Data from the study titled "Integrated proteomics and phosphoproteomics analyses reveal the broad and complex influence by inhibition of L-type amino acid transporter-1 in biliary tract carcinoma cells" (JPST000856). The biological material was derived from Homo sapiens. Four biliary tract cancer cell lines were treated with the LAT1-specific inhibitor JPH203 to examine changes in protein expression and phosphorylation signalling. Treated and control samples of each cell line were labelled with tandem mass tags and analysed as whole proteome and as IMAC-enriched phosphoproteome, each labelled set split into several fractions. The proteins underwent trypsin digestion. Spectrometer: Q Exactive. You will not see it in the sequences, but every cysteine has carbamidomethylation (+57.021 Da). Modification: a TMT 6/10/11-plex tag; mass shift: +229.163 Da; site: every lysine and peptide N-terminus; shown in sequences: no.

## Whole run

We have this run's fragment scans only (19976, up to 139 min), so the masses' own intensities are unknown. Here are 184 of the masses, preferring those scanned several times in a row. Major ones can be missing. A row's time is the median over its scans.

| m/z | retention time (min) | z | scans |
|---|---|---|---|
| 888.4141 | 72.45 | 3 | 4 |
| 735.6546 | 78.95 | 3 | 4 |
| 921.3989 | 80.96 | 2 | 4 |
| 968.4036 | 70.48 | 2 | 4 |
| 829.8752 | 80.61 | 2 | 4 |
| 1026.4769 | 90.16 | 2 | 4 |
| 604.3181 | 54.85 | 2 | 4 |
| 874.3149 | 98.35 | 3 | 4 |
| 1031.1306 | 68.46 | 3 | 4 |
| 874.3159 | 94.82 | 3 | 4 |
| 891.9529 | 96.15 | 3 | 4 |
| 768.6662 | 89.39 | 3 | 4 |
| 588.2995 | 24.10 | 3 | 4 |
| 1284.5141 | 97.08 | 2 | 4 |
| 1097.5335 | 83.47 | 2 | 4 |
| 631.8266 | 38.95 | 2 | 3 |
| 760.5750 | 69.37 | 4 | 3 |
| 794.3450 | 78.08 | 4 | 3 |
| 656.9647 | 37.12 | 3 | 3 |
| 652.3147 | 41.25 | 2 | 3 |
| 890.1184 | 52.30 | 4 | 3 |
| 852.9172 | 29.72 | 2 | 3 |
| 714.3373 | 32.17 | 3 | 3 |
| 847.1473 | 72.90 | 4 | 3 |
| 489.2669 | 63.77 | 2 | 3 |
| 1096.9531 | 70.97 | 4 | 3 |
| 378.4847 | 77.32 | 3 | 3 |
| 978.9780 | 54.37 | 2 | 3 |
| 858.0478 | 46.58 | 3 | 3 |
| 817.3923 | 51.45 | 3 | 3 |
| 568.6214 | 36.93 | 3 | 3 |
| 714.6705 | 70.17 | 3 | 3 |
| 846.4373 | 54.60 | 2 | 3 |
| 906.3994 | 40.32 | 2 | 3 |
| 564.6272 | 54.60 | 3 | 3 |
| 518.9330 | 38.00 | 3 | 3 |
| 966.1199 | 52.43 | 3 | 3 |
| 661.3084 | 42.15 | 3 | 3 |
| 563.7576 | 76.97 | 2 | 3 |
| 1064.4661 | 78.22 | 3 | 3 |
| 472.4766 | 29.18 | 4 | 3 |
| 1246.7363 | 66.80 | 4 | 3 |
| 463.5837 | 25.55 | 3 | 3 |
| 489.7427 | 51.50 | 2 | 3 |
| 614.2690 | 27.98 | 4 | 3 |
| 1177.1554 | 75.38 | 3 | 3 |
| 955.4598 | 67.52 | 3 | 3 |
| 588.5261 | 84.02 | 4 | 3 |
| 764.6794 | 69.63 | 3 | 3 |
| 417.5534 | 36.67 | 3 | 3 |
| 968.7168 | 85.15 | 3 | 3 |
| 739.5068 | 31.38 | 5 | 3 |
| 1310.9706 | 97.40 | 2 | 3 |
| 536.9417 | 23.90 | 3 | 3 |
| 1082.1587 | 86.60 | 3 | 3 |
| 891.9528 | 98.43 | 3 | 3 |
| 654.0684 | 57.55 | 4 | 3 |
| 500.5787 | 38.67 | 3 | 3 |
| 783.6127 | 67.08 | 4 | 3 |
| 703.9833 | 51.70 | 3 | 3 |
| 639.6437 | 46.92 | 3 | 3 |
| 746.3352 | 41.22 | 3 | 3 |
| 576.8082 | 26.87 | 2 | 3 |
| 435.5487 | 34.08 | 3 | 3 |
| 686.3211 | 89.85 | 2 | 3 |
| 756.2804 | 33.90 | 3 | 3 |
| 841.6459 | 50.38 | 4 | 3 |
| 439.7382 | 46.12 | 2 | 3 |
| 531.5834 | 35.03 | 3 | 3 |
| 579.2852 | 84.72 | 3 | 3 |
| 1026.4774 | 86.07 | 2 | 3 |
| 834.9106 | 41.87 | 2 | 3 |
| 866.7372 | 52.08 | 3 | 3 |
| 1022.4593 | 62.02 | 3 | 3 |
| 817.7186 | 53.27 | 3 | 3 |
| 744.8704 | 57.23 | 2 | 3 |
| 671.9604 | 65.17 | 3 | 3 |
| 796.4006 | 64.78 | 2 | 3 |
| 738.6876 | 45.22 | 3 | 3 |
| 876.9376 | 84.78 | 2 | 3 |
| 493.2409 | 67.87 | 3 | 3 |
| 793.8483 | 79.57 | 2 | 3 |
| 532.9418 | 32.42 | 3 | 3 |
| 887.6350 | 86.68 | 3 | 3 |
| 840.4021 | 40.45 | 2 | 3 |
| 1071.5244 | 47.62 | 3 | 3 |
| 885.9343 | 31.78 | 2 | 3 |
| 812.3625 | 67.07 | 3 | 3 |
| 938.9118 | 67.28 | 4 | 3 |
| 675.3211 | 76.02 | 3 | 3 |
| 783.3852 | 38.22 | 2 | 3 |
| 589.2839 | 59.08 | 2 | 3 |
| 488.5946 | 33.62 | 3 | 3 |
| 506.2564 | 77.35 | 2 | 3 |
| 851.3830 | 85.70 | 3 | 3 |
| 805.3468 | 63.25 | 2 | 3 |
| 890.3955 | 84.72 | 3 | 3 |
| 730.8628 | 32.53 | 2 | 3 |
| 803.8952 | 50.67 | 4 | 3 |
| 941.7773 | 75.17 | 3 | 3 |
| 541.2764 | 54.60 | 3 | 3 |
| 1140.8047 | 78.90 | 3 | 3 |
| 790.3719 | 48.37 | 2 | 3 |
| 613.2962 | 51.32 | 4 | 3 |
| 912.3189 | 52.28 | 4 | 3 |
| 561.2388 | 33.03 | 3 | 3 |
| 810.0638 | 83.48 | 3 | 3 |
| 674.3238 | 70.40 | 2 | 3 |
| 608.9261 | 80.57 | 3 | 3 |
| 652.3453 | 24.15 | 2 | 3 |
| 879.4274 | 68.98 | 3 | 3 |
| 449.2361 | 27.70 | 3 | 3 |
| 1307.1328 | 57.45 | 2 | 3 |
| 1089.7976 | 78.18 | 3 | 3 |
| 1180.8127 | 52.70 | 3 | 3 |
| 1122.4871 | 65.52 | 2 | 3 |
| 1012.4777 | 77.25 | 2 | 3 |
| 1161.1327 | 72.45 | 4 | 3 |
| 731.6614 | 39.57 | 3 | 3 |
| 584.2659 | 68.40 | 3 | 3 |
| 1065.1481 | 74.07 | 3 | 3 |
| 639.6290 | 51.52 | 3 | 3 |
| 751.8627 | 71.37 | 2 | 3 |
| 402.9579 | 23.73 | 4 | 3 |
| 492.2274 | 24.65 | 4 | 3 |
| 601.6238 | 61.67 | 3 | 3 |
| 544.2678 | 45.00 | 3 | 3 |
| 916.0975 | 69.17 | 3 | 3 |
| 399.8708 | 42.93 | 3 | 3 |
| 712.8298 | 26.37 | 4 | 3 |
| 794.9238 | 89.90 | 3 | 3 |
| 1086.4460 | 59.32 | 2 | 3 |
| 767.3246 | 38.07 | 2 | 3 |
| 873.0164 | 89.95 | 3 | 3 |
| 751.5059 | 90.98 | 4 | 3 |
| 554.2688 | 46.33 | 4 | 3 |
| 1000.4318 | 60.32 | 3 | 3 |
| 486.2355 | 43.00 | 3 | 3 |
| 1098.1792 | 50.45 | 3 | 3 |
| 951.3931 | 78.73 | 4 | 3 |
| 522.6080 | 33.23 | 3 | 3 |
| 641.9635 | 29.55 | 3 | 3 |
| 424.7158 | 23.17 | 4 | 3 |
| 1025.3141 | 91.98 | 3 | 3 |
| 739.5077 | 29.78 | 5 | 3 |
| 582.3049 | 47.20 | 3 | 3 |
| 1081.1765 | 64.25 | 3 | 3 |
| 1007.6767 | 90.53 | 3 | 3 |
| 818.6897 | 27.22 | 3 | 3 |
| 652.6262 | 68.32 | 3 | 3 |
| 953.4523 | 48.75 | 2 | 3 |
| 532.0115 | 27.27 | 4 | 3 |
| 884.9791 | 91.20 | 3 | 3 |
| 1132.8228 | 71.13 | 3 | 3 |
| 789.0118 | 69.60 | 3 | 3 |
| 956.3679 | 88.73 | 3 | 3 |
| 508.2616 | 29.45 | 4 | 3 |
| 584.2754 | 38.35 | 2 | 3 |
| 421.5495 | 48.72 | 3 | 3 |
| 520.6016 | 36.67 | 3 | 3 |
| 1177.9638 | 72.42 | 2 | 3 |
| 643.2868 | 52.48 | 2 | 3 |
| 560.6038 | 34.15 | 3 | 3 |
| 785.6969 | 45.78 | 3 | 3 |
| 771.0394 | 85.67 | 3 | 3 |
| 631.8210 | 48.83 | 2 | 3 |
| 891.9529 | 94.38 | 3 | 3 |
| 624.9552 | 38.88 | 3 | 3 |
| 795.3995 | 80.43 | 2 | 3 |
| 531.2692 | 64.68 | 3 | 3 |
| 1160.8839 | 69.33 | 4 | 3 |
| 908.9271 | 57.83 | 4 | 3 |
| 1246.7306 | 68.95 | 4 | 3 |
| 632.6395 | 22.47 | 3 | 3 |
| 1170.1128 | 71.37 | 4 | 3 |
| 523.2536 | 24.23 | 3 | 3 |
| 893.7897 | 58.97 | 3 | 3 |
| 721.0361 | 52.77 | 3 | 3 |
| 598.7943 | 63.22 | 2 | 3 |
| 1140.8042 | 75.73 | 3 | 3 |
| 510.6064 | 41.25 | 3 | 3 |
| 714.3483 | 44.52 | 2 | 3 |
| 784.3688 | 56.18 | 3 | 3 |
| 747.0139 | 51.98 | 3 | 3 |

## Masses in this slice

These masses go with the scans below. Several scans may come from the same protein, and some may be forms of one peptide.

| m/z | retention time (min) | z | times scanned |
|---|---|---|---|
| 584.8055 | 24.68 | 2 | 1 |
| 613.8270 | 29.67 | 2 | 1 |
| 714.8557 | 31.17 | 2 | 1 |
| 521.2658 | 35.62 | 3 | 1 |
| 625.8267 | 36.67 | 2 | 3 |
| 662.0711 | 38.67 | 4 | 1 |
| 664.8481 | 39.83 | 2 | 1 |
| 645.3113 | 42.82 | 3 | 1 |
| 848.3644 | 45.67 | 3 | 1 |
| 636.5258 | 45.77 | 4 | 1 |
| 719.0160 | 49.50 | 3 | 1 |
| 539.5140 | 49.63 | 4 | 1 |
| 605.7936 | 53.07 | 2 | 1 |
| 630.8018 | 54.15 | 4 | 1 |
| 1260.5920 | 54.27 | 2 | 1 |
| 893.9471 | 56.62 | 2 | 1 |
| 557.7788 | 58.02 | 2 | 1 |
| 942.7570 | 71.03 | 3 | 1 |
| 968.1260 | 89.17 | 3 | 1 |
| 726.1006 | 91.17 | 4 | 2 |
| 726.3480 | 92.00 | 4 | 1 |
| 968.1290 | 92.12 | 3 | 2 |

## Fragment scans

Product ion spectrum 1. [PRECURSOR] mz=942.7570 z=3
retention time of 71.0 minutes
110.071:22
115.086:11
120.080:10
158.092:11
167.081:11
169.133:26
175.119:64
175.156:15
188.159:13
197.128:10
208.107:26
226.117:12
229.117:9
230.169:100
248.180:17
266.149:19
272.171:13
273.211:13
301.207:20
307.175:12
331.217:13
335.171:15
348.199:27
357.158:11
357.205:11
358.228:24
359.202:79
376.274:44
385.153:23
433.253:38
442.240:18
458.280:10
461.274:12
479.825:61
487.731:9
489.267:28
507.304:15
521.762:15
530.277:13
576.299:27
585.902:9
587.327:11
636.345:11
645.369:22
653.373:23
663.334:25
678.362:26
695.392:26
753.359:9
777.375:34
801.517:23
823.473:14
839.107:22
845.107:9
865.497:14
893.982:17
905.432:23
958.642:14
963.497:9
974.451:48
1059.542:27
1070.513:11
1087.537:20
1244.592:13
Call: AGMSSNQS(ph)ISS(ph)PVLDAVPRT(ph)PSR
Confidence in the match: likely, 75%
Other candidates: AGMSSNQS(ph)IS(ph)SPVLDAVPRT(ph)PSR (unlikely, 15%); AGMSSNQSIS(ph)S(ph)PVLDAVPRT(ph)PSR (unlikely, 5%)
The site of the modification is ambiguous.
Peak assignments (first sequence):
| m/z | ion |
|---|---|
| 158.092 | y1-NH3 |
| 169.133 | internal PV-CO |
| 175.119 | y1 |
| 197.128 | internal PV |
| 229.117 | internal LD |
| 230.169 | tag ion |
| 273.211 | a1 |
| 301.207 | b1 |
| 348.199 | y6-H3PO4(2+) |
| 358.228 | b2 |
| 359.202 | y3 |
| 433.253 | y8-H3PO4(2+) |
| 442.240 | y4-H3PO4 |
| 461.274 | a3 |
| 489.267 | b3 |
| 576.299 | b4 |
| 645.369 | y12-H3PO4(2+) |
| 663.334 | b5 |
| 695.392 | y6-H3PO4 |
| 777.375 | b6 |
| 865.497 | y8-H3PO4 |
| 905.432 | b7 |
| 974.451 | b8-H3PO4 |
| 1087.537 | b9-H3PO4 |

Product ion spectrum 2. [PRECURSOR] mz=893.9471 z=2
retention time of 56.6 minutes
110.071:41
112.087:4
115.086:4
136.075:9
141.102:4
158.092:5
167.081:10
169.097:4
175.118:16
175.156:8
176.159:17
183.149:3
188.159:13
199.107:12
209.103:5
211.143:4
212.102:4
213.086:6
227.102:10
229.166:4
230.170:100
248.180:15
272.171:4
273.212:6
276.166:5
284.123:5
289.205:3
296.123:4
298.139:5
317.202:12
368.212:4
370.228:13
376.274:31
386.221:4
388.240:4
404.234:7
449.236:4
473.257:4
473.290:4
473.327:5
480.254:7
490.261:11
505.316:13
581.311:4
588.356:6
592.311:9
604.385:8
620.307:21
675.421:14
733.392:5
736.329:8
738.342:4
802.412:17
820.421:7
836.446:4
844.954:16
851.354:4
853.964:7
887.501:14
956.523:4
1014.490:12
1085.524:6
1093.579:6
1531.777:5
Call: SSSELS(ph)PDAVEK
Confidence in the match: confident, 99%
Peak assignments:
| m/z | ion |
|---|---|
| 230.170 | tag ion |
| 284.123 | internal PDA |
| 289.205 | a1 |
| 317.202 | b1 |
| 376.274 | y1 |
| 386.221 | b2-H2O |
| 404.234 | b2 |
| 473.257 | b3-H2O |
| 505.316 | y2 |
| 592.311 | a4 |
| 604.385 | y3 |
| 620.307 | b4 |
| 675.421 | y4 |
| 733.392 | b5 |
| 802.412 | b6-H3PO4 |
| 844.954 | p-H3PO4(2+) |
| 887.501 | y6 |
| 956.523 | y7-H3PO4 |
| 1014.490 | b8-H3PO4 |
| 1085.524 | b9-H3PO4 |

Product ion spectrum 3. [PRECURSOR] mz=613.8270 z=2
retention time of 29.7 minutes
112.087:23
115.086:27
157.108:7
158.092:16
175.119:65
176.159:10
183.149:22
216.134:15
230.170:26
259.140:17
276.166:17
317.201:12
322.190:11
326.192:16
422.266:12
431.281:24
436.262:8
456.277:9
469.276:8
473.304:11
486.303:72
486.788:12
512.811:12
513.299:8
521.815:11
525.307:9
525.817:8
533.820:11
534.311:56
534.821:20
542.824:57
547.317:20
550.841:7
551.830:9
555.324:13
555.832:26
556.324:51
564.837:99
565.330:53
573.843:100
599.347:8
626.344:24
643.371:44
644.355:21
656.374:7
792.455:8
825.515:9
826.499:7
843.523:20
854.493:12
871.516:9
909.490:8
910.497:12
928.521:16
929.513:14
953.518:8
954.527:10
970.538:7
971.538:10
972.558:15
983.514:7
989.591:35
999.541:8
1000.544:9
Call: SRTS(ph)PITR
Confidence in the match: confident, 99%
Peak assignments:
| m/z | ion |
|---|---|
| 112.087 | immonium R-NH3 |
| 157.108 | y1-H2O |
| 158.092 | y1-NH3 |
| 175.119 | y1 |
| 230.170 | tag ion |
| 259.140 | y2-NH3 |
| 276.166 | y2 |
| 317.201 | b1 |
| 322.190 | b4-H3PO4(2+) |
| 456.277 | b2-NH3 |
| 469.276 | y4-NH3 |
| 473.304 | b2 |
| 486.303 | y4 |
| 555.324 | y5-H3PO4 |
| 564.837 | p-H3PO4(2+) |
| 643.371 | b4-H3PO4 |
| 656.374 | y6-H3PO4 |

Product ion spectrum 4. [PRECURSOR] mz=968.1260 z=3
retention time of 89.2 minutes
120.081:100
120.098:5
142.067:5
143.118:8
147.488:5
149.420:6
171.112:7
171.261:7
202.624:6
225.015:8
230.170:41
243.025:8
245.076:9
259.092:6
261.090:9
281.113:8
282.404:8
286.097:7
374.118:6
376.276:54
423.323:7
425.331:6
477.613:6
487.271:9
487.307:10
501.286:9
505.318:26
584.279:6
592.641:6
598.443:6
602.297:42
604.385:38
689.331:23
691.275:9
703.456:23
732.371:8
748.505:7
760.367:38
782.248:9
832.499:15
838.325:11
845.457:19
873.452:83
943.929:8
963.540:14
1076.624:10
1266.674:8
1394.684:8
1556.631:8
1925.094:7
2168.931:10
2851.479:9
Call: EQN(deam)S(ph)ALPTSSQDEELMEVVEK
Confidence in the match: probable, 85%
Other candidates: something else (unlikely, 15%)
Peak assignments:
| m/z | ion |
|---|---|
| 230.170 | tag ion |
| 374.118 | internal DEE |
| 376.276 | y1 |
| 487.271 | b2 |
| 487.307 | y2-H2O |
| 505.318 | y2 |
| 602.297 | b3 |
| 604.385 | y3 |
| 703.456 | y4 |
| 832.499 | y5 |
| 963.540 | y6 |
| 1076.624 | y7 |

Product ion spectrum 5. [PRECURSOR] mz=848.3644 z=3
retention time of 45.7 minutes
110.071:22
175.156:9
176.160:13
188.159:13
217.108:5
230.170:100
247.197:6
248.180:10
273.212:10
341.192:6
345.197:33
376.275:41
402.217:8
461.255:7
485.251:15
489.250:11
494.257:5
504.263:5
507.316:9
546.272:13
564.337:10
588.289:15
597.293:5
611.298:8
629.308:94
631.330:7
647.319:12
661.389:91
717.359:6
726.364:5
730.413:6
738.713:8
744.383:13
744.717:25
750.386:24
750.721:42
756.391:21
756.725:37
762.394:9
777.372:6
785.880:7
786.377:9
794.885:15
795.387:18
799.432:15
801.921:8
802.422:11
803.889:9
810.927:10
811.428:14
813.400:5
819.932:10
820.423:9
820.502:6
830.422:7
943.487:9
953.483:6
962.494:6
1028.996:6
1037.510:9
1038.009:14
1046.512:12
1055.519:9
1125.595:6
Call: DGSGTPS(ph)RHSLSGS(ph)S(ph)PGMK
Confidence in the match: unlikely, 35%
Other candidates: DGSGTPS(ph)RHSLS(ph)GSS(ph)PGMK (unlikely, 25%); DGSGTPSRHS(ph)LSGS(ph)S(ph)PGMK (unlikely, 10%); DGSGTPSRHS(ph)LS(ph)GSS(ph)PGMK (unlikely, 5%); something else (unlikely, 25%)
The site of the modification is ambiguous.
Peak assignments (first sequence):
| m/z | ion |
|---|---|
| 110.071 | immonium H |
| 230.170 | tag ion |
| 345.197 | b1 |
| 376.275 | y1 |
| 402.217 | b2 |
| 461.255 | a3 |
| 485.251 | b8-H3PO4(2+) |
| 489.250 | b3 |
| 507.316 | y2 |
| 546.272 | b4 |
| 564.337 | y3 |
| 597.293 | b10-H3PO4(2+) |
| 629.308 | b5-H2O |
| 647.319 | b5 |
| 661.389 | y4 |
| 726.364 | b6-H2O |
| 730.413 | y5-H3PO4 |
| 813.400 | b7-H3PO4 |

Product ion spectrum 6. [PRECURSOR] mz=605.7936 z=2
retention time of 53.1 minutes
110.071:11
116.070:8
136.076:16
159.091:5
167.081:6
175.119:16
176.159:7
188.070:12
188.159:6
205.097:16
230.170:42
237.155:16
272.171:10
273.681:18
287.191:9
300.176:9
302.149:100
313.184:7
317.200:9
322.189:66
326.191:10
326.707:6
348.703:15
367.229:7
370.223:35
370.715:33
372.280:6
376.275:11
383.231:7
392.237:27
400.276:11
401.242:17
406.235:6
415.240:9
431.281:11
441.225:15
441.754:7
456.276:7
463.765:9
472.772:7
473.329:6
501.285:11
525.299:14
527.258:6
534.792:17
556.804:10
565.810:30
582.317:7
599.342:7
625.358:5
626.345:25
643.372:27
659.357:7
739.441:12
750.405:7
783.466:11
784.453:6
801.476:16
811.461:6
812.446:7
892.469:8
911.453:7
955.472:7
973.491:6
Call: SRTS(ph)PAPW
Confidence in the match: probable, 95%
Peak assignments:
| m/z | ion |
|---|---|
| 159.091 | immonium W |
| 205.097 | y1 |
| 230.170 | tag ion |
| 302.149 | y2 |
| 317.200 | b1 |
| 322.189 | b4-H3PO4(2+) |
| 370.715 | b5-H3PO4(2+) |
| 406.235 | b6-H3PO4(2+) |
| 456.276 | b2-NH3 |
| 556.804 | p-H3PO4(2+) |
| 643.372 | b4-H3PO4 |
| 811.461 | b6-H3PO4 |

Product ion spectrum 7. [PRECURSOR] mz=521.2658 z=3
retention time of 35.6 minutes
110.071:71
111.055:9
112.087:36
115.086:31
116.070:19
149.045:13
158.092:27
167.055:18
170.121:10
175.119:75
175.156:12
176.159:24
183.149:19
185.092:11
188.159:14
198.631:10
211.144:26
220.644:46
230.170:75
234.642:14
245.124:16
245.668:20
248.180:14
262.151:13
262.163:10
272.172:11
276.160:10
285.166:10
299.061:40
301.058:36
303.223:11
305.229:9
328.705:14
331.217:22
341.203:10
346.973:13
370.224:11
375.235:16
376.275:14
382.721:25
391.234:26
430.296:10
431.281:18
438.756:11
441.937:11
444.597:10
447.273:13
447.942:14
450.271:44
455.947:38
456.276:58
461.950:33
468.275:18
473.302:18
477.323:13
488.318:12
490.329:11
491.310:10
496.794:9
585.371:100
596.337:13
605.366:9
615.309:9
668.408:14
Call: SRS(ph)RT(ph)PLISR
Confidence in the match: probable, 85%
Other candidates: S(ph)RSRT(ph)PLISR (unlikely, 10%)
The site of the modification is ambiguous.
Peak assignments (first sequence):
| m/z | ion |
|---|---|
| 112.087 | immonium R-NH3 |
| 158.092 | y1-NH3 |
| 175.119 | y1 |
| 230.170 | tag ion |
| 245.124 | y2-NH3 |
| 262.151 | y2 |
| 375.235 | y3 |
| 456.276 | b2-NH3 |
| 473.302 | b2 |
| 488.318 | y4 |
| 585.371 | y5 |
| 668.408 | y6-H3PO4 |

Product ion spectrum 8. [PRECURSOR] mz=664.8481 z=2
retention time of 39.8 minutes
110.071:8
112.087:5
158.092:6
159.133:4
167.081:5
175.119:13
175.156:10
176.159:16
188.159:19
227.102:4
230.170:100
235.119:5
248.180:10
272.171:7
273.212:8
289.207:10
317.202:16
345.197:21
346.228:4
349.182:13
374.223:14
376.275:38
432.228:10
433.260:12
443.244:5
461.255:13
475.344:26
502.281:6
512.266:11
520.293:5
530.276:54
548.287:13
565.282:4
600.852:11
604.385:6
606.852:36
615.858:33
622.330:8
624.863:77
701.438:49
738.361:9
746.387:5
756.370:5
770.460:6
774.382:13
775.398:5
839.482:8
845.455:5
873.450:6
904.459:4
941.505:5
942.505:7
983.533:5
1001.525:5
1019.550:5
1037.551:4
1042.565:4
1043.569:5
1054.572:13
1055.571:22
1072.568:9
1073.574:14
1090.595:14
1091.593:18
Call: SGSS(ph)PEVK
Confidence in the match: confident, 99%
Peak assignments:
| m/z | ion |
|---|---|
| 230.170 | tag ion |
| 289.207 | a1 |
| 317.202 | b1 |
| 346.228 | a2 |
| 374.223 | b2 |
| 376.275 | y1 |
| 433.260 | a3 |
| 443.244 | b3-H2O |
| 461.255 | b3 |
| 475.344 | y2 |
| 530.276 | b4-H3PO4 |
| 604.385 | y3 |
| 615.858 | p-H3PO4(2+) |
| 701.438 | y4 |
| 756.370 | b6-H3PO4 |
| 770.460 | y5-H3PO4 |

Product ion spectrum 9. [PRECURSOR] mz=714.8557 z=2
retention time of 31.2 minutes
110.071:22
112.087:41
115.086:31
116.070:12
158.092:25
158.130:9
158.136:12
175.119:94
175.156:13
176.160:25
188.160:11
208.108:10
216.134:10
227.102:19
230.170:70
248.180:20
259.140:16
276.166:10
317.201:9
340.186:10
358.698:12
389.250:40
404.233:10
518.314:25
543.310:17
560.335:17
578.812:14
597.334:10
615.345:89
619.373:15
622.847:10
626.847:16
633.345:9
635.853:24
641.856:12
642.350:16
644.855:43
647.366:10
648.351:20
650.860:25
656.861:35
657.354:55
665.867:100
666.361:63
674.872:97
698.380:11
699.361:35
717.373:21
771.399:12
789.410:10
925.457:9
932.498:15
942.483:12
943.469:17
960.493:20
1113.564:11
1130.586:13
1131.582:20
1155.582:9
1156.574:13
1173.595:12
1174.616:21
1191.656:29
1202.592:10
Call: SSRSS(ph)PELTR
Confidence in the match: confident, 99%
Peak assignments:
| m/z | ion |
|---|---|
| 112.087 | immonium R-NH3 |
| 158.092 | y1-NH3 |
| 175.119 | y1 |
| 230.170 | tag ion |
| 259.140 | y2-NH3 |
| 276.166 | y2 |
| 317.201 | b1 |
| 340.186 | internal PEL |
| 358.698 | b5-H3PO4(2+) |
| 389.250 | y3 |
| 404.233 | b2 |
| 543.310 | b3-NH3 |
| 560.335 | b3 |
| 578.812 | b9-H3PO4(2+) |
| 597.334 | y5-H2O |
| 615.345 | y5 |
| 619.373 | a4 |
| 647.366 | b4 |
| 665.867 | p-H3PO4(2+) |
| 771.399 | y7-H3PO4 |
| 942.483 | b7-H3PO4 |

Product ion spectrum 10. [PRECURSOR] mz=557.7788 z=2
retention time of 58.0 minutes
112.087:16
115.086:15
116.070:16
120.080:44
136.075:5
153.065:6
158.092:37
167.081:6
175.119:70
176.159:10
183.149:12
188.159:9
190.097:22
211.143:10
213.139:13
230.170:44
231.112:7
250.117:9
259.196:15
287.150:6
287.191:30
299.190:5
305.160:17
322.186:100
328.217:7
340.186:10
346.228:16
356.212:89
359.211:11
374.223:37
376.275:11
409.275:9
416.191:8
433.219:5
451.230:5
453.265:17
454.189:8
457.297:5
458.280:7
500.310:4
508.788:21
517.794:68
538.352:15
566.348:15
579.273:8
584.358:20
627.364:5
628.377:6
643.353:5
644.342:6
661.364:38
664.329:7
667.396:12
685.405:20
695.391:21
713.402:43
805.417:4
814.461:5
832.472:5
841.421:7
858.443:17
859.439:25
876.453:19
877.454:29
Call: GS(ph)PLEFR
Confidence in the match: confident, 99%
Peak assignments:
| m/z | ion |
|---|---|
| 112.087 | immonium R-NH3 |
| 120.080 | immonium F |
| 158.092 | y1-NH3 |
| 175.119 | y1 |
| 183.149 | internal PL-CO |
| 211.143 | internal PL |
| 230.170 | tag ion |
| 259.196 | a1 |
| 287.191 | b1 |
| 305.160 | y2-NH3 |
| 322.186 | y2 |
| 340.186 | internal PLE |
| 356.212 | b2-H3PO4 |
| 433.219 | y3-H2O |
| 451.230 | y3 |
| 453.265 | b3-H3PO4 |
| 454.189 | b2 |
| 508.788 | p-H3PO4(2+) |
| 566.348 | b4-H3PO4 |
| 643.353 | y5-H2O |
| 644.342 | y5-NH3 |
| 661.364 | y5 |
| 664.329 | b4 |
| 695.391 | b5-H3PO4 |

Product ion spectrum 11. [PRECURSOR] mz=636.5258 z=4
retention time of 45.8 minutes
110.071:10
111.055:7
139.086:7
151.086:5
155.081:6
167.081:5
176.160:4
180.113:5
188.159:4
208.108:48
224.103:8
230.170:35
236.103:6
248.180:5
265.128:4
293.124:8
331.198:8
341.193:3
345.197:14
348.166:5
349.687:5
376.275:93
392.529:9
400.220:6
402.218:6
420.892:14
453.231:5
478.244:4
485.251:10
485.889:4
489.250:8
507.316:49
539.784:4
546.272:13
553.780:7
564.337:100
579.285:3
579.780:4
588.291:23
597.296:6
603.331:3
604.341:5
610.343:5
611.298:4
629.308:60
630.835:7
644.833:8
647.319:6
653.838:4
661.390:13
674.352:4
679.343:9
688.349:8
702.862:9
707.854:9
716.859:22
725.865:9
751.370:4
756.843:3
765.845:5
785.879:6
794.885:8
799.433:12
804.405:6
Call: DGSGTPS(ph)RHSLSGS(ph)S(ph)PGMK
Confidence in the match: unlikely, 35%
Other candidates: DGSGTPS(ph)RHSLS(ph)GSS(ph)PGMK (unlikely, 25%); DGSGT(ph)PSRHSLSGS(ph)S(ph)PGMK (unlikely, 15%); DGSGT(ph)PSRHSLS(ph)GSS(ph)PGMK (unlikely, 10%); something else (unlikely, 15%)
The site of the modification is ambiguous.
Peak assignments (first sequence):
| m/z | ion |
|---|---|
| 110.071 | immonium H |
| 155.081 | internal PG |
| 230.170 | tag ion |
| 331.198 | y4(2+) |
| 345.197 | b1 |
| 376.275 | y1 |
| 402.218 | b2 |
| 485.251 | b8-H3PO4(2+) |
| 489.250 | b3 |
| 507.316 | y2 |
| 546.272 | b4 |
| 553.780 | b9-H3PO4(2+) |
| 564.337 | y3 |
| 597.296 | b10-H3PO4(2+) |
| 629.308 | b5-H2O |
| 647.319 | b5 |
| 653.838 | b11-H3PO4(2+) |
| 661.390 | y4 |
| 725.865 | b13-H3PO4(2+) |
| 765.845 | b13-H2O(2+) |

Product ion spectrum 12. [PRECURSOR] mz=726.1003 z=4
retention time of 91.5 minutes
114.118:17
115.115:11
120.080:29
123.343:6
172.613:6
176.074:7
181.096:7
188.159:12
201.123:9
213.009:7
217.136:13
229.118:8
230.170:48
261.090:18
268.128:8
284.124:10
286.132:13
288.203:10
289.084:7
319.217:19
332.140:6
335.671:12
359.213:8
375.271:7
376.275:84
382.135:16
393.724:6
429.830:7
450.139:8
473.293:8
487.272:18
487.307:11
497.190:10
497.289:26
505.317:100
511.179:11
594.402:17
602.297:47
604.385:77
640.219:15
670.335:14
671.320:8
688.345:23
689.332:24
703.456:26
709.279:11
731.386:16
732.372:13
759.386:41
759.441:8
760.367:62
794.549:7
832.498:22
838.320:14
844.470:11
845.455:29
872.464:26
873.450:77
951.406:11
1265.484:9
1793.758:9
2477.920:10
Call: EQNSALPTS(ph)SQDEELMEVVEK
Confidence in the match: unlikely, 35%
Other candidates: EQNSALPTSS(ph)QDEELMEVVEK (unlikely, 35%); EQNSALPT(ph)SSQDEELMEVVEK (unlikely, 30%)
The site of the modification is ambiguous.
Peak assignments (first sequence):
| m/z | ion |
|---|---|
| 230.170 | tag ion |
| 359.213 | b1 |
| 376.275 | y1 |
| 487.272 | b2 |
| 487.307 | y2-H2O |
| 505.317 | y2 |
| 604.385 | y3 |
| 670.335 | b4-H2O |
| 671.320 | b4-NH3 |
| 688.345 | b4 |
| 703.456 | y4 |
| 731.386 | a5 |
| 759.386 | b5 |
| 832.498 | y5 |
| 844.470 | a6 |
| 872.464 | b6 |

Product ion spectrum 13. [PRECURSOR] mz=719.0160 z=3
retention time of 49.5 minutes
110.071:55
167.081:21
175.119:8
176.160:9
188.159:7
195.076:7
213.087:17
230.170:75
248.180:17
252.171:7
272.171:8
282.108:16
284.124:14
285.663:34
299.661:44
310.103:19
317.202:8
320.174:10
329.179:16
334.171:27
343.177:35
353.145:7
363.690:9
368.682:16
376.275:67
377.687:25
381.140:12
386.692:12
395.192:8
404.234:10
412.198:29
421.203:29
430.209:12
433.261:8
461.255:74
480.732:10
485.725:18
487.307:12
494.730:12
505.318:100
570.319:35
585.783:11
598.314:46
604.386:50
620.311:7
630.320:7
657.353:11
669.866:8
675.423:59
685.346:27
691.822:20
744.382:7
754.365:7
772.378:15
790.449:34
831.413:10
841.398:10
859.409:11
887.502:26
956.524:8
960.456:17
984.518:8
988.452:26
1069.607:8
Relative to scan 2, this peptide measures about 368.15 Da heavier. Shared peaks include that scan's b1, b2, y1, y2, y3, y4 and y6. Shifted by that mass: scan 2's b4 to 988.452 (b8 here).
Call: SSGHSSSELS(ph)PDAVEK
Confidence in the match: confident, 99%
Peak assignments:
| m/z | ion |
|---|---|
| 110.071 | immonium H |
| 213.087 | internal PD |
| 230.170 | tag ion |
| 284.124 | internal PDA |
| 299.661 | b4(2+) |
| 317.202 | b1 |
| 334.171 | b5-H2O(2+) |
| 343.177 | b5(2+) |
| 376.275 | y1 |
| 377.687 | b6-H2O(2+) |
| 386.692 | b6(2+) |
| 404.234 | b2 |
| 421.203 | b7-H2O(2+) |
| 430.209 | b7(2+) |
| 433.261 | a3 |
| 461.255 | b3 |
| 485.725 | b8-H2O(2+) |
| 487.307 | y2-H2O |
| 494.730 | b8(2+) |
| 505.318 | y2 |
| 570.319 | a4 |
| 585.783 | b10-H3PO4(2+) |
| 598.314 | b4 |
| 604.386 | y3 |
| 657.353 | a5 |
| 675.423 | y4 |
| 685.346 | b5 |
| 691.822 | b12-H3PO4(2+) |
| 744.382 | a6 |
| 754.365 | b6-H2O |
| 772.378 | b6 |
| 790.449 | y5 |
| 831.413 | a7 |
| 841.398 | b7-H2O |
| 859.409 | b7 |
| 887.502 | y6 |
| 956.524 | y7-H3PO4 |
| 960.456 | a8 |
| 988.452 | b8 |
| 1069.607 | y8-H3PO4 |

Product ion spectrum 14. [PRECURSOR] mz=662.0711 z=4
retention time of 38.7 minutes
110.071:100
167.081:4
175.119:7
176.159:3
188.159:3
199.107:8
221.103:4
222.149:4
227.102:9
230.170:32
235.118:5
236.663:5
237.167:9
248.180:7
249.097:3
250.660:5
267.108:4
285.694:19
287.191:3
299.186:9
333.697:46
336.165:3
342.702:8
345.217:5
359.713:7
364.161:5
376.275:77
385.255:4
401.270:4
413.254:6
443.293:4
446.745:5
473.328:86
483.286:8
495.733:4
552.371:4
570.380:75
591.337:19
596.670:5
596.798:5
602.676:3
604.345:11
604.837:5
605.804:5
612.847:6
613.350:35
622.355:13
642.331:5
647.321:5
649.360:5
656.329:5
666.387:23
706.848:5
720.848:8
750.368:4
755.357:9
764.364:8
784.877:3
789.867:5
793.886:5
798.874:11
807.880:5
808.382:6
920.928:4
Call: GRGPS(ph)PEGSSSTESSPEHPPK
Confidence in the match: confident, 99%
Peak assignments:
| m/z | ion |
|---|---|
| 110.071 | immonium H |
| 199.107 | internal PE-CO |
| 222.149 | b2(2+) |
| 227.102 | internal PE |
| 230.170 | tag ion |
| 235.118 | internal HP |
| 237.167 | y2(2+) |
| 249.097 | internal EH-H2O |
| 250.660 | b3(2+) |
| 267.108 | internal EH |
| 285.694 | y3(2+) |
| 287.191 | b1 |
| 299.186 | b4(2+) |
| 333.697 | b5-H3PO4(2+) |
| 364.161 | internal PEH |
| 376.275 | y1 |
| 443.293 | b2 |
| 446.745 | b7-H3PO4(2+) |
| 473.328 | y2 |
| 483.286 | b3-NH3 |
| 495.733 | b7(2+) |
| 552.371 | y3-H2O |
| 570.380 | y3 |
| 605.804 | b11-H3PO4(2+) |
| 656.329 | b12-H3PO4(2+) |
| 666.387 | b5-H3PO4 |
| 720.848 | b13-H3PO4(2+) |
| 764.364 | b5 |
| 807.880 | b15-H3PO4(2+) |
| 808.382 | b15-H3PO4(2+) M+1 |
| 920.928 | b17-H3PO4(2+) |

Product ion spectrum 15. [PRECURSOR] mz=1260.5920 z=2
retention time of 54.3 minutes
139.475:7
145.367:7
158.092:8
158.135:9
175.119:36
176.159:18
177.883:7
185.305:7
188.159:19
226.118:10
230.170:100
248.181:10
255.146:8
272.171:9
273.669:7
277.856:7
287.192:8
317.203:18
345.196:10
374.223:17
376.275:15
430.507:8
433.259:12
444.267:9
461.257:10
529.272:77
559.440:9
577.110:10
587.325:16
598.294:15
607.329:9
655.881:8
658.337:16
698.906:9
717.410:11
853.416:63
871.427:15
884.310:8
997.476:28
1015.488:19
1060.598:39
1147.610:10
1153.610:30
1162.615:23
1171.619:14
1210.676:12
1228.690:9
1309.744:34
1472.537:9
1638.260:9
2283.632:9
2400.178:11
Call: SGSS(ph)QELDVKPSAS(ph)PQER
Confidence in the match: probable, 95%
Peak assignments:
| m/z | ion |
|---|---|
| 158.092 | y1-NH3 |
| 175.119 | y1 |
| 230.170 | tag ion |
| 317.203 | b1 |
| 374.223 | b2 |
| 433.259 | a3 |
| 461.257 | b3 |
| 529.272 | y4 |
| 598.294 | y5-H3PO4 |
| 658.337 | b5-H3PO4 |
| 853.416 | y8-H3PO4 |
| 1015.488 | b8-H3PO4 |
| 1210.676 | y9-H3PO4 |
| 1309.744 | y10-H3PO4 |

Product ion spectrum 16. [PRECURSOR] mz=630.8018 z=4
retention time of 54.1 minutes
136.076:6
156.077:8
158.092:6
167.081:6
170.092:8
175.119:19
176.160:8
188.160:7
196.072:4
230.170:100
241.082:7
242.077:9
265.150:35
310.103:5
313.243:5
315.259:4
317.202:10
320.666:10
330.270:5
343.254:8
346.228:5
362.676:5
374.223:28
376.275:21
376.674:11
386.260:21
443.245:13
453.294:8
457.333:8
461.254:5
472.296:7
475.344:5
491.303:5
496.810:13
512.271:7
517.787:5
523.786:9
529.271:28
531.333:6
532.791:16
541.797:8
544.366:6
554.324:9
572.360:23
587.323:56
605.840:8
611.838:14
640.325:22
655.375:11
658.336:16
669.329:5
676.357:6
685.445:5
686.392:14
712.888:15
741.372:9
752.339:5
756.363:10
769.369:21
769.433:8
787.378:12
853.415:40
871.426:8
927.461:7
The same neutral mass as scan 15, in a different charge state and at about the same time. Recurring here: that scan's b1, b2, b3, y1 and y4.
Call: SGSS(ph)QELDVKPSAS(ph)PQER
Confidence in the match: likely, 75%
Other candidates: SGS(ph)SQELDVKPSAS(ph)PQER (unlikely, 15%)
The site of the modification is ambiguous.
Peak assignments (first sequence):
| m/z | ion |
|---|---|
| 158.092 | y1-NH3 |
| 175.119 | y1 |
| 230.170 | tag ion |
| 317.202 | b1 |
| 346.228 | a2 |
| 374.223 | b2 |
| 443.245 | b3-H2O |
| 461.254 | b3 |
| 529.271 | y4 |
| 572.360 | internal DVK |
| 605.840 | y9-H3PO4(2+) |
| 655.375 | y10-H3PO4(2+) |
| 658.336 | b5-H3PO4 |
| 669.329 | y6-H3PO4 |
| 685.445 | internal LDVK |
| 712.888 | y11-H3PO4(2+) |
| 756.363 | y7-H3PO4 |
| 769.433 | y12-H3PO4(2+) |
| 787.378 | b6-H3PO4 |
| 853.415 | y8-H3PO4 |

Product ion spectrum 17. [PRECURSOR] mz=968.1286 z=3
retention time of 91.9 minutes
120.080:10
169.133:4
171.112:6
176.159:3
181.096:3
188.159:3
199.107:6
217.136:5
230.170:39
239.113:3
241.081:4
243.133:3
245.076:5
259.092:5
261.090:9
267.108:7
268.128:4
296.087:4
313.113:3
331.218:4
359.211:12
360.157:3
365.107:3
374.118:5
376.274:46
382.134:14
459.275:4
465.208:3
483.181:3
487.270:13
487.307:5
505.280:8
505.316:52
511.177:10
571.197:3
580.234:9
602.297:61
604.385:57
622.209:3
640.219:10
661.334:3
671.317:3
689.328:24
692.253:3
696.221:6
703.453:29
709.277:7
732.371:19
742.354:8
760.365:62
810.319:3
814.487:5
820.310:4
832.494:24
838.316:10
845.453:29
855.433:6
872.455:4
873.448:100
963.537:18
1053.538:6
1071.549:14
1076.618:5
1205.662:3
The same precursor as scan 4, but 3 min later. A modification may sit on another residue here, which would move the fragments between the two sites. The peaks in common include that scan's b3, y1, y2, y3, y4, y5, y6 and y7.
Call: EQN(deam)SALPT(ph)SSQDEELMEVVEK
Confidence in the match: probable, 90%
Peak assignments:
| m/z | ion |
|---|---|
| 230.170 | tag ion |
| 241.081 | internal EE-H2O |
| 243.133 | internal EL |
| 245.076 | internal DE |
| 259.092 | internal EE |
| 261.090 | internal ME |
| 331.218 | a1 |
| 359.211 | b1 |
| 360.157 | internal MEV |
| 374.118 | internal DEE |
| 376.274 | y1 |
| 459.275 | a2 |
| 487.270 | b2 |
| 487.307 | y2-H2O |
| 505.316 | y2 |
| 602.297 | b3 |
| 604.385 | y3 |
| 661.334 | a4 |
| 671.317 | b4-H2O |
| 689.328 | b4 |
| 696.221 | internal PT(ph)SSQD |
| 703.453 | y4 |
| 732.371 | a5 |
| 742.354 | b5-H2O |
| 760.365 | b5 |
| 814.487 | y5-H2O |
| 832.494 | y5 |
| 845.453 | a6 |
| 855.433 | b6-H2O |
| 873.448 | b6 |
| 963.537 | y6 |
| 1053.538 | b8-H3PO4 |
| 1076.618 | y7 |
| 1205.662 | y8 |

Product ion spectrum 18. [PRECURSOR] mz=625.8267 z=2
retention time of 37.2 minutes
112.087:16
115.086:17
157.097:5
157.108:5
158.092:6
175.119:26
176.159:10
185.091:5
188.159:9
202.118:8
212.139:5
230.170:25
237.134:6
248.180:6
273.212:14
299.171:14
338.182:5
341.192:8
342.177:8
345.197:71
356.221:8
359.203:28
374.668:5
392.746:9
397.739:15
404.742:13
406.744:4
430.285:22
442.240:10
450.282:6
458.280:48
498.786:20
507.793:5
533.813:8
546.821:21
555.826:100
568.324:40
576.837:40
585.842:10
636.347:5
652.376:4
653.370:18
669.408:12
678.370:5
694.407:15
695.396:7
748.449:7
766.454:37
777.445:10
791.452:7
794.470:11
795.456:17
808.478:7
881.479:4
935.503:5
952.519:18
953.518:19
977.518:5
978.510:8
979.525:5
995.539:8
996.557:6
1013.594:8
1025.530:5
Call: DIPRT(ph)PSR
Confidence in the match: confident, 98%
Peak assignments:
| m/z | ion |
|---|---|
| 112.087 | immonium R-NH3 |
| 157.108 | y1-H2O |
| 158.092 | y1-NH3 |
| 175.119 | y1 |
| 230.170 | tag ion |
| 341.192 | y3-H2O |
| 342.177 | y3-NH3 |
| 345.197 | b1 |
| 356.221 | b4(2+) |
| 359.203 | y3 |
| 397.739 | b5-H3PO4(2+) |
| 404.742 | y7-H3PO4(2+) |
| 430.285 | a2 |
| 442.240 | y4-H3PO4 |
| 458.280 | b2 |
| 576.837 | p-H3PO4(2+) |
| 694.407 | b4-NH3 |
| 695.396 | y6-H3PO4 |
| 794.470 | b5-H3PO4 |
| 808.478 | y7-H3PO4 |

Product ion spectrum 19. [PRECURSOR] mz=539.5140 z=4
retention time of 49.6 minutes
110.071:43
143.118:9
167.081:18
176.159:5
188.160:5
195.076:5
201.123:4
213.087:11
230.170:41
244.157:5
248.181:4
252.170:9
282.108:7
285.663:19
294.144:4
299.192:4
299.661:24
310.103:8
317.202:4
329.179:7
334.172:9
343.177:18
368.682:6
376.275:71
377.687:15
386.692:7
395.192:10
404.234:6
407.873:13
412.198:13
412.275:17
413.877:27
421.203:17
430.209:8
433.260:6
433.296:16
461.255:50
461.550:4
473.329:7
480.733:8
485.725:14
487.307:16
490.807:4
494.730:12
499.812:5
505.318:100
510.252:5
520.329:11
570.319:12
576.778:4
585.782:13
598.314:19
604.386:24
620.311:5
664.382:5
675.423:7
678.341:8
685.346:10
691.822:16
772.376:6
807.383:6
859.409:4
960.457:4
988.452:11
The same neutral mass as scan 13, in a different charge state and at about the same time. The peaks in common include scan 13's b7, b7(2+), b8, b8(2+), y1, y2, y3 and y4.
Call: SSGHSSSELS(ph)PDAVEK
Confidence in the match: confident, 98%
Peak assignments:
| m/z | ion |
|---|---|
| 110.071 | immonium H |
| 213.087 | internal PD |
| 230.170 | tag ion |
| 244.157 | y2-H2O(2+) |
| 299.661 | b4(2+) |
| 317.202 | b1 |
| 334.172 | b5-H2O(2+) |
| 343.177 | b5(2+) |
| 376.275 | y1 |
| 377.687 | b6-H2O(2+) |
| 386.692 | b6(2+) |
| 404.234 | b2 |
| 421.203 | b7-H2O(2+) |
| 430.209 | b7(2+) |
| 433.260 | a3 |
| 461.255 | b3 |
| 485.725 | b8-H2O(2+) |
| 487.307 | y2-H2O |
| 494.730 | b8(2+) |
| 505.318 | y2 |
| 570.319 | a4 |
| 585.782 | b10-H3PO4(2+) |
| 598.314 | b4 |
| 604.386 | y3 |
| 675.423 | y4 |
| 685.346 | b5 |
| 691.822 | b12-H3PO4(2+) |
| 772.376 | b6 |
| 859.409 | b7 |
| 960.457 | a8 |
| 988.452 | b8 |

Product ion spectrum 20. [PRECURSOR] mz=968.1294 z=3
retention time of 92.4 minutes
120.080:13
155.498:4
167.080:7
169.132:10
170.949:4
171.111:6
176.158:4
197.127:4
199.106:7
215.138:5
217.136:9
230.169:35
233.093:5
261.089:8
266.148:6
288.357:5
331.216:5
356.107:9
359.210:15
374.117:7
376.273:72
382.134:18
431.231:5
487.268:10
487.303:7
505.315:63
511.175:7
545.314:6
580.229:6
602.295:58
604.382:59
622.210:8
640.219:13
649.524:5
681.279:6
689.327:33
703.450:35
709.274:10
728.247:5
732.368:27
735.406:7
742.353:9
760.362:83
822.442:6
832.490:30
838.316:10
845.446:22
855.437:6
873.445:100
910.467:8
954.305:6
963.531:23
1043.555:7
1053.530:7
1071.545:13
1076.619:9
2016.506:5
The same precursor as scan 17. A modification may sit on another residue here, which would move the fragments between the two sites. The peaks in common include scan 17's b3, y1, y2, y3, y4, y5, y6 and y7.
Call: EQN(deam)S(ph)ALPTSSQDEELMEVVEK
Confidence in the match: probable, 90%
Peak assignments:
| m/z | ion |
|---|---|
| 171.111 | internal PT-CO |
| 199.106 | internal PT |
| 230.169 | tag ion |
| 233.093 | internal ME-CO |
| 261.089 | internal ME |
| 331.216 | a1 |
| 356.107 | internal DEE-H2O |
| 359.210 | b1 |
| 374.117 | internal DEE |
| 376.273 | y1 |
| 487.268 | b2 |
| 487.303 | y2-H2O |
| 505.315 | y2 |
| 602.295 | b3 |
| 604.382 | y3 |
| 703.450 | y4 |
| 742.353 | b5-H3PO4 |
| 832.490 | y5 |
| 855.437 | b6-H3PO4 |
| 963.531 | y6 |
| 1053.530 | b8-H3PO4 |
| 1076.619 | y7 |

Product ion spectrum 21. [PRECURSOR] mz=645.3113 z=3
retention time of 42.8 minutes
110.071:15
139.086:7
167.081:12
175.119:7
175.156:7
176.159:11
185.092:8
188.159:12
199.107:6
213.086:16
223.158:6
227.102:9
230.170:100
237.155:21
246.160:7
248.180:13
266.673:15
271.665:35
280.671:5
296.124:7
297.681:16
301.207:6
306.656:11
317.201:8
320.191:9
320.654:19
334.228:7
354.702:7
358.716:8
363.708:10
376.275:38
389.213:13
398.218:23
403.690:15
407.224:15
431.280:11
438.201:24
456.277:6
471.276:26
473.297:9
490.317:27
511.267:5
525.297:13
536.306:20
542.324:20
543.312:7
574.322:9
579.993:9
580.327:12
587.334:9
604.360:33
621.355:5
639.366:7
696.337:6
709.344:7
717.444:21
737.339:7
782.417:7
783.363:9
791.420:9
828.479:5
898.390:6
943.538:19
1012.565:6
Call: SRS(ph)PSS(ph)PELNNK
Confidence in the match: likely, 75%
Other candidates: SRS(ph)PS(ph)SPELNNK (unlikely, 20%)
The site of the modification is ambiguous.
Peak assignments (first sequence):
| m/z | ion |
|---|---|
| 230.170 | tag ion |
| 237.155 | b2(2+) |
| 271.665 | b3-H3PO4(2+) |
| 317.201 | b1 |
| 320.191 | b4-H3PO4(2+) |
| 320.654 | b3(2+) |
| 363.708 | b5-H3PO4(2+) |
| 376.275 | y1 |
| 403.690 | b5-H2O(2+) |
| 456.277 | b2-NH3 |
| 490.317 | y2 |
| 542.324 | b3-H3PO4 |
| 587.334 | y3-NH3 |
| 604.360 | y3 |
| 717.444 | y4 |
| 828.479 | y5-H2O |
| 943.538 | y6 |
| 1012.565 | y7-H3PO4 |

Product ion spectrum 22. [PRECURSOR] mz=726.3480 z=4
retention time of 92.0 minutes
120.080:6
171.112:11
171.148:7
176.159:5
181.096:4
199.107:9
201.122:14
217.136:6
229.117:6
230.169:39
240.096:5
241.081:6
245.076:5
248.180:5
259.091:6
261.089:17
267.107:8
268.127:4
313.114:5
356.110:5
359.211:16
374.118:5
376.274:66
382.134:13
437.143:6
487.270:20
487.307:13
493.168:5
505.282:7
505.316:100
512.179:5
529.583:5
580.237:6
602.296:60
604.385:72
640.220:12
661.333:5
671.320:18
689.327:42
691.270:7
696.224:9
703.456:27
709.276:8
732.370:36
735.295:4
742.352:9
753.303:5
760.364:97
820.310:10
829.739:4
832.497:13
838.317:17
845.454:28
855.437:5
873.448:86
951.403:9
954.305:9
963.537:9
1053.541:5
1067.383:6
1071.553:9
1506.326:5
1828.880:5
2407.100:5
The same neutral mass as scan 17, in a different charge state and at about the same time. A modification may sit on another residue here, which would move the fragments between the two sites. The peaks in common include scan 17's b2, b3, y1, y2, y3, y4, y5 and y6.
Call: EQN(deam)S(ph)ALPTSSQDEELMEVVEK
Confidence in the match: probable, 90%
Peak assignments:
| m/z | ion |
|---|---|
| 171.112 | internal PT-CO |
| 181.096 | internal PT-H2O |
| 199.107 | internal PT |
| 201.122 | internal EV-CO |
| 229.117 | internal EV |
| 230.169 | tag ion |
| 241.081 | internal EE-H2O |
| 245.076 | internal DE |
| 259.091 | internal EE |
| 261.089 | internal ME |
| 356.110 | internal DEE-H2O |
| 359.211 | b1 |
| 374.118 | internal DEE |
| 376.274 | y1 |
| 487.270 | b2 |
| 487.307 | y2-H2O |
| 505.316 | y2 |
| 602.296 | b3 |
| 604.385 | y3 |
| 671.320 | b4-H3PO4 |
| 703.456 | y4 |
| 742.352 | b5-H3PO4 |
| 832.497 | y5 |
| 855.437 | b6-H3PO4 |
| 963.537 | y6 |
| 1053.541 | b8-H3PO4 |

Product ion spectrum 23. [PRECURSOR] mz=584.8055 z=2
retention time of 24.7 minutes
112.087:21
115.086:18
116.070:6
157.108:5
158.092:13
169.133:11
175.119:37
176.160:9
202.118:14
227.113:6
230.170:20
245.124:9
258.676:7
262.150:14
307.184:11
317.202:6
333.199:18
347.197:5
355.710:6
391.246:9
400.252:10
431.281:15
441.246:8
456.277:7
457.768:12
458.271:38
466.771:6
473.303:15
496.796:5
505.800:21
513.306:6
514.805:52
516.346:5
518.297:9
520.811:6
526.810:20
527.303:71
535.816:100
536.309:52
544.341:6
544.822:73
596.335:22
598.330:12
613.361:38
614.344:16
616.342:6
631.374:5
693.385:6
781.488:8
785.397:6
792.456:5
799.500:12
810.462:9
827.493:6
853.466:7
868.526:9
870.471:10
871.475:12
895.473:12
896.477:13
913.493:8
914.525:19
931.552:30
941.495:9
Call: SRAS(ph)PVSR
Confidence in the match: confident, 99%
Peak assignments:
| m/z | ion |
|---|---|
| 112.087 | immonium R-NH3 |
| 157.108 | y1-H2O |
| 158.092 | y1-NH3 |
| 175.119 | y1 |
| 230.170 | tag ion |
| 245.124 | y2-NH3 |
| 262.150 | y2 |
| 307.184 | b4-H3PO4(2+) |
| 317.202 | b1 |
| 355.710 | b5-H3PO4(2+) |
| 441.246 | y4-NH3 |
| 456.277 | b2-NH3 |
| 458.271 | y4 |
| 473.303 | b2 |
| 516.346 | a3 |
| 535.816 | p-H3PO4(2+) |
| 544.341 | b3 |
| 598.330 | y6-H3PO4 |
| 613.361 | b4-H3PO4 |

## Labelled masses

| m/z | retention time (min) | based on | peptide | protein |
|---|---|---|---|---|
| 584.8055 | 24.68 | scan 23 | SRAS(ph)PVSR | SRRM2 |
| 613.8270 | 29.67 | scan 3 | SRTS(ph)PITR | SRRM2 |
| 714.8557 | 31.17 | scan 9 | SSRSS(ph)PELTR | SRRM2 |
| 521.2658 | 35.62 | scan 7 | SRS(ph)RT(ph)PLISR (site uncertain) | SRRM2 |
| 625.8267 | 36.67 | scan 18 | DIPRT(ph)PSR | SRRM2 |
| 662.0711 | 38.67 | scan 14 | GRGPS(ph)PEGSSSTESSPEHPPK | SRRM2 |
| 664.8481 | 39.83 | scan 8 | SGSS(ph)PEVK | SRRM2 |
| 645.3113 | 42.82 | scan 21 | SRS(ph)PSS(ph)PELNNK (site uncertain) | SRRM2 |
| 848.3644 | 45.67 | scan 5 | DGSGTPS(ph)RHSLSGS(ph)S(ph)PGMK (only a guess) | SRRM2, if the peptide is right |
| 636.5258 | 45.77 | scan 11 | DGSGTPS(ph)RHSLSGS(ph)S(ph)PGMK (site uncertain) | SRRM2 |
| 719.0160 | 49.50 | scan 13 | SSGHSSSELS(ph)PDAVEK | SRRM2 |
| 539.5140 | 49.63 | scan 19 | SSGHSSSELS(ph)PDAVEK | SRRM2 |
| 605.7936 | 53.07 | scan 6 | SRTS(ph)PAPW | SRRM2 |
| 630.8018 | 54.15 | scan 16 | SGSS(ph)QELDVKPSAS(ph)PQER (site uncertain) | SRRM2 |
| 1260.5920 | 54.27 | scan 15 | SGSS(ph)QELDVKPSAS(ph)PQER | SRRM2 |
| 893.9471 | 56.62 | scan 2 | SSSELS(ph)PDAVEK | SRRM2 |
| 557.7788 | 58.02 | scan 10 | GS(ph)PLEFR | SRRM2 |
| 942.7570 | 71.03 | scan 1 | AGMSSNQS(ph)ISS(ph)PVLDAVPRT(ph)PSR (site uncertain) | SRRM2 |
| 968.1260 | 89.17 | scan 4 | EQN(deam)S(ph)ALPTSSQDEELMEVVEK | SRRM2 |
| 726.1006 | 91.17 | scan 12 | EQNSALPTS(ph)SQDEELMEVVEK (site uncertain) | SRRM2 |
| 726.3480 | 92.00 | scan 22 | EQN(deam)S(ph)ALPTSSQDEELMEVVEK | SRRM2 |
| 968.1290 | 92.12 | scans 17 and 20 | EQN(deam)SALPT(ph)SSQDEELMEVVEK | SRRM2 |

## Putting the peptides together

- Scans 1, 2, 3, 4, 6, 7, 8, 9, 10, 11, 12, 13, 14, 15, 16, 17, 18, 19, 20, 21, 22 and 23: 16 peptides of Serine/arginine repetitive matrix protein 2 (SRRM2, Q9UQ35). These scans cover residues 1224-1244, 1328-1334, 1378-1416, 1449-1475, 1497-1508, 1539-1556, 1598-1605, 1644-1664, 1690-1699, 1854-1861, 1876-1885, 1913-1920 and 1972-1979 of its 2752 residues. Scan 5 may belong here too.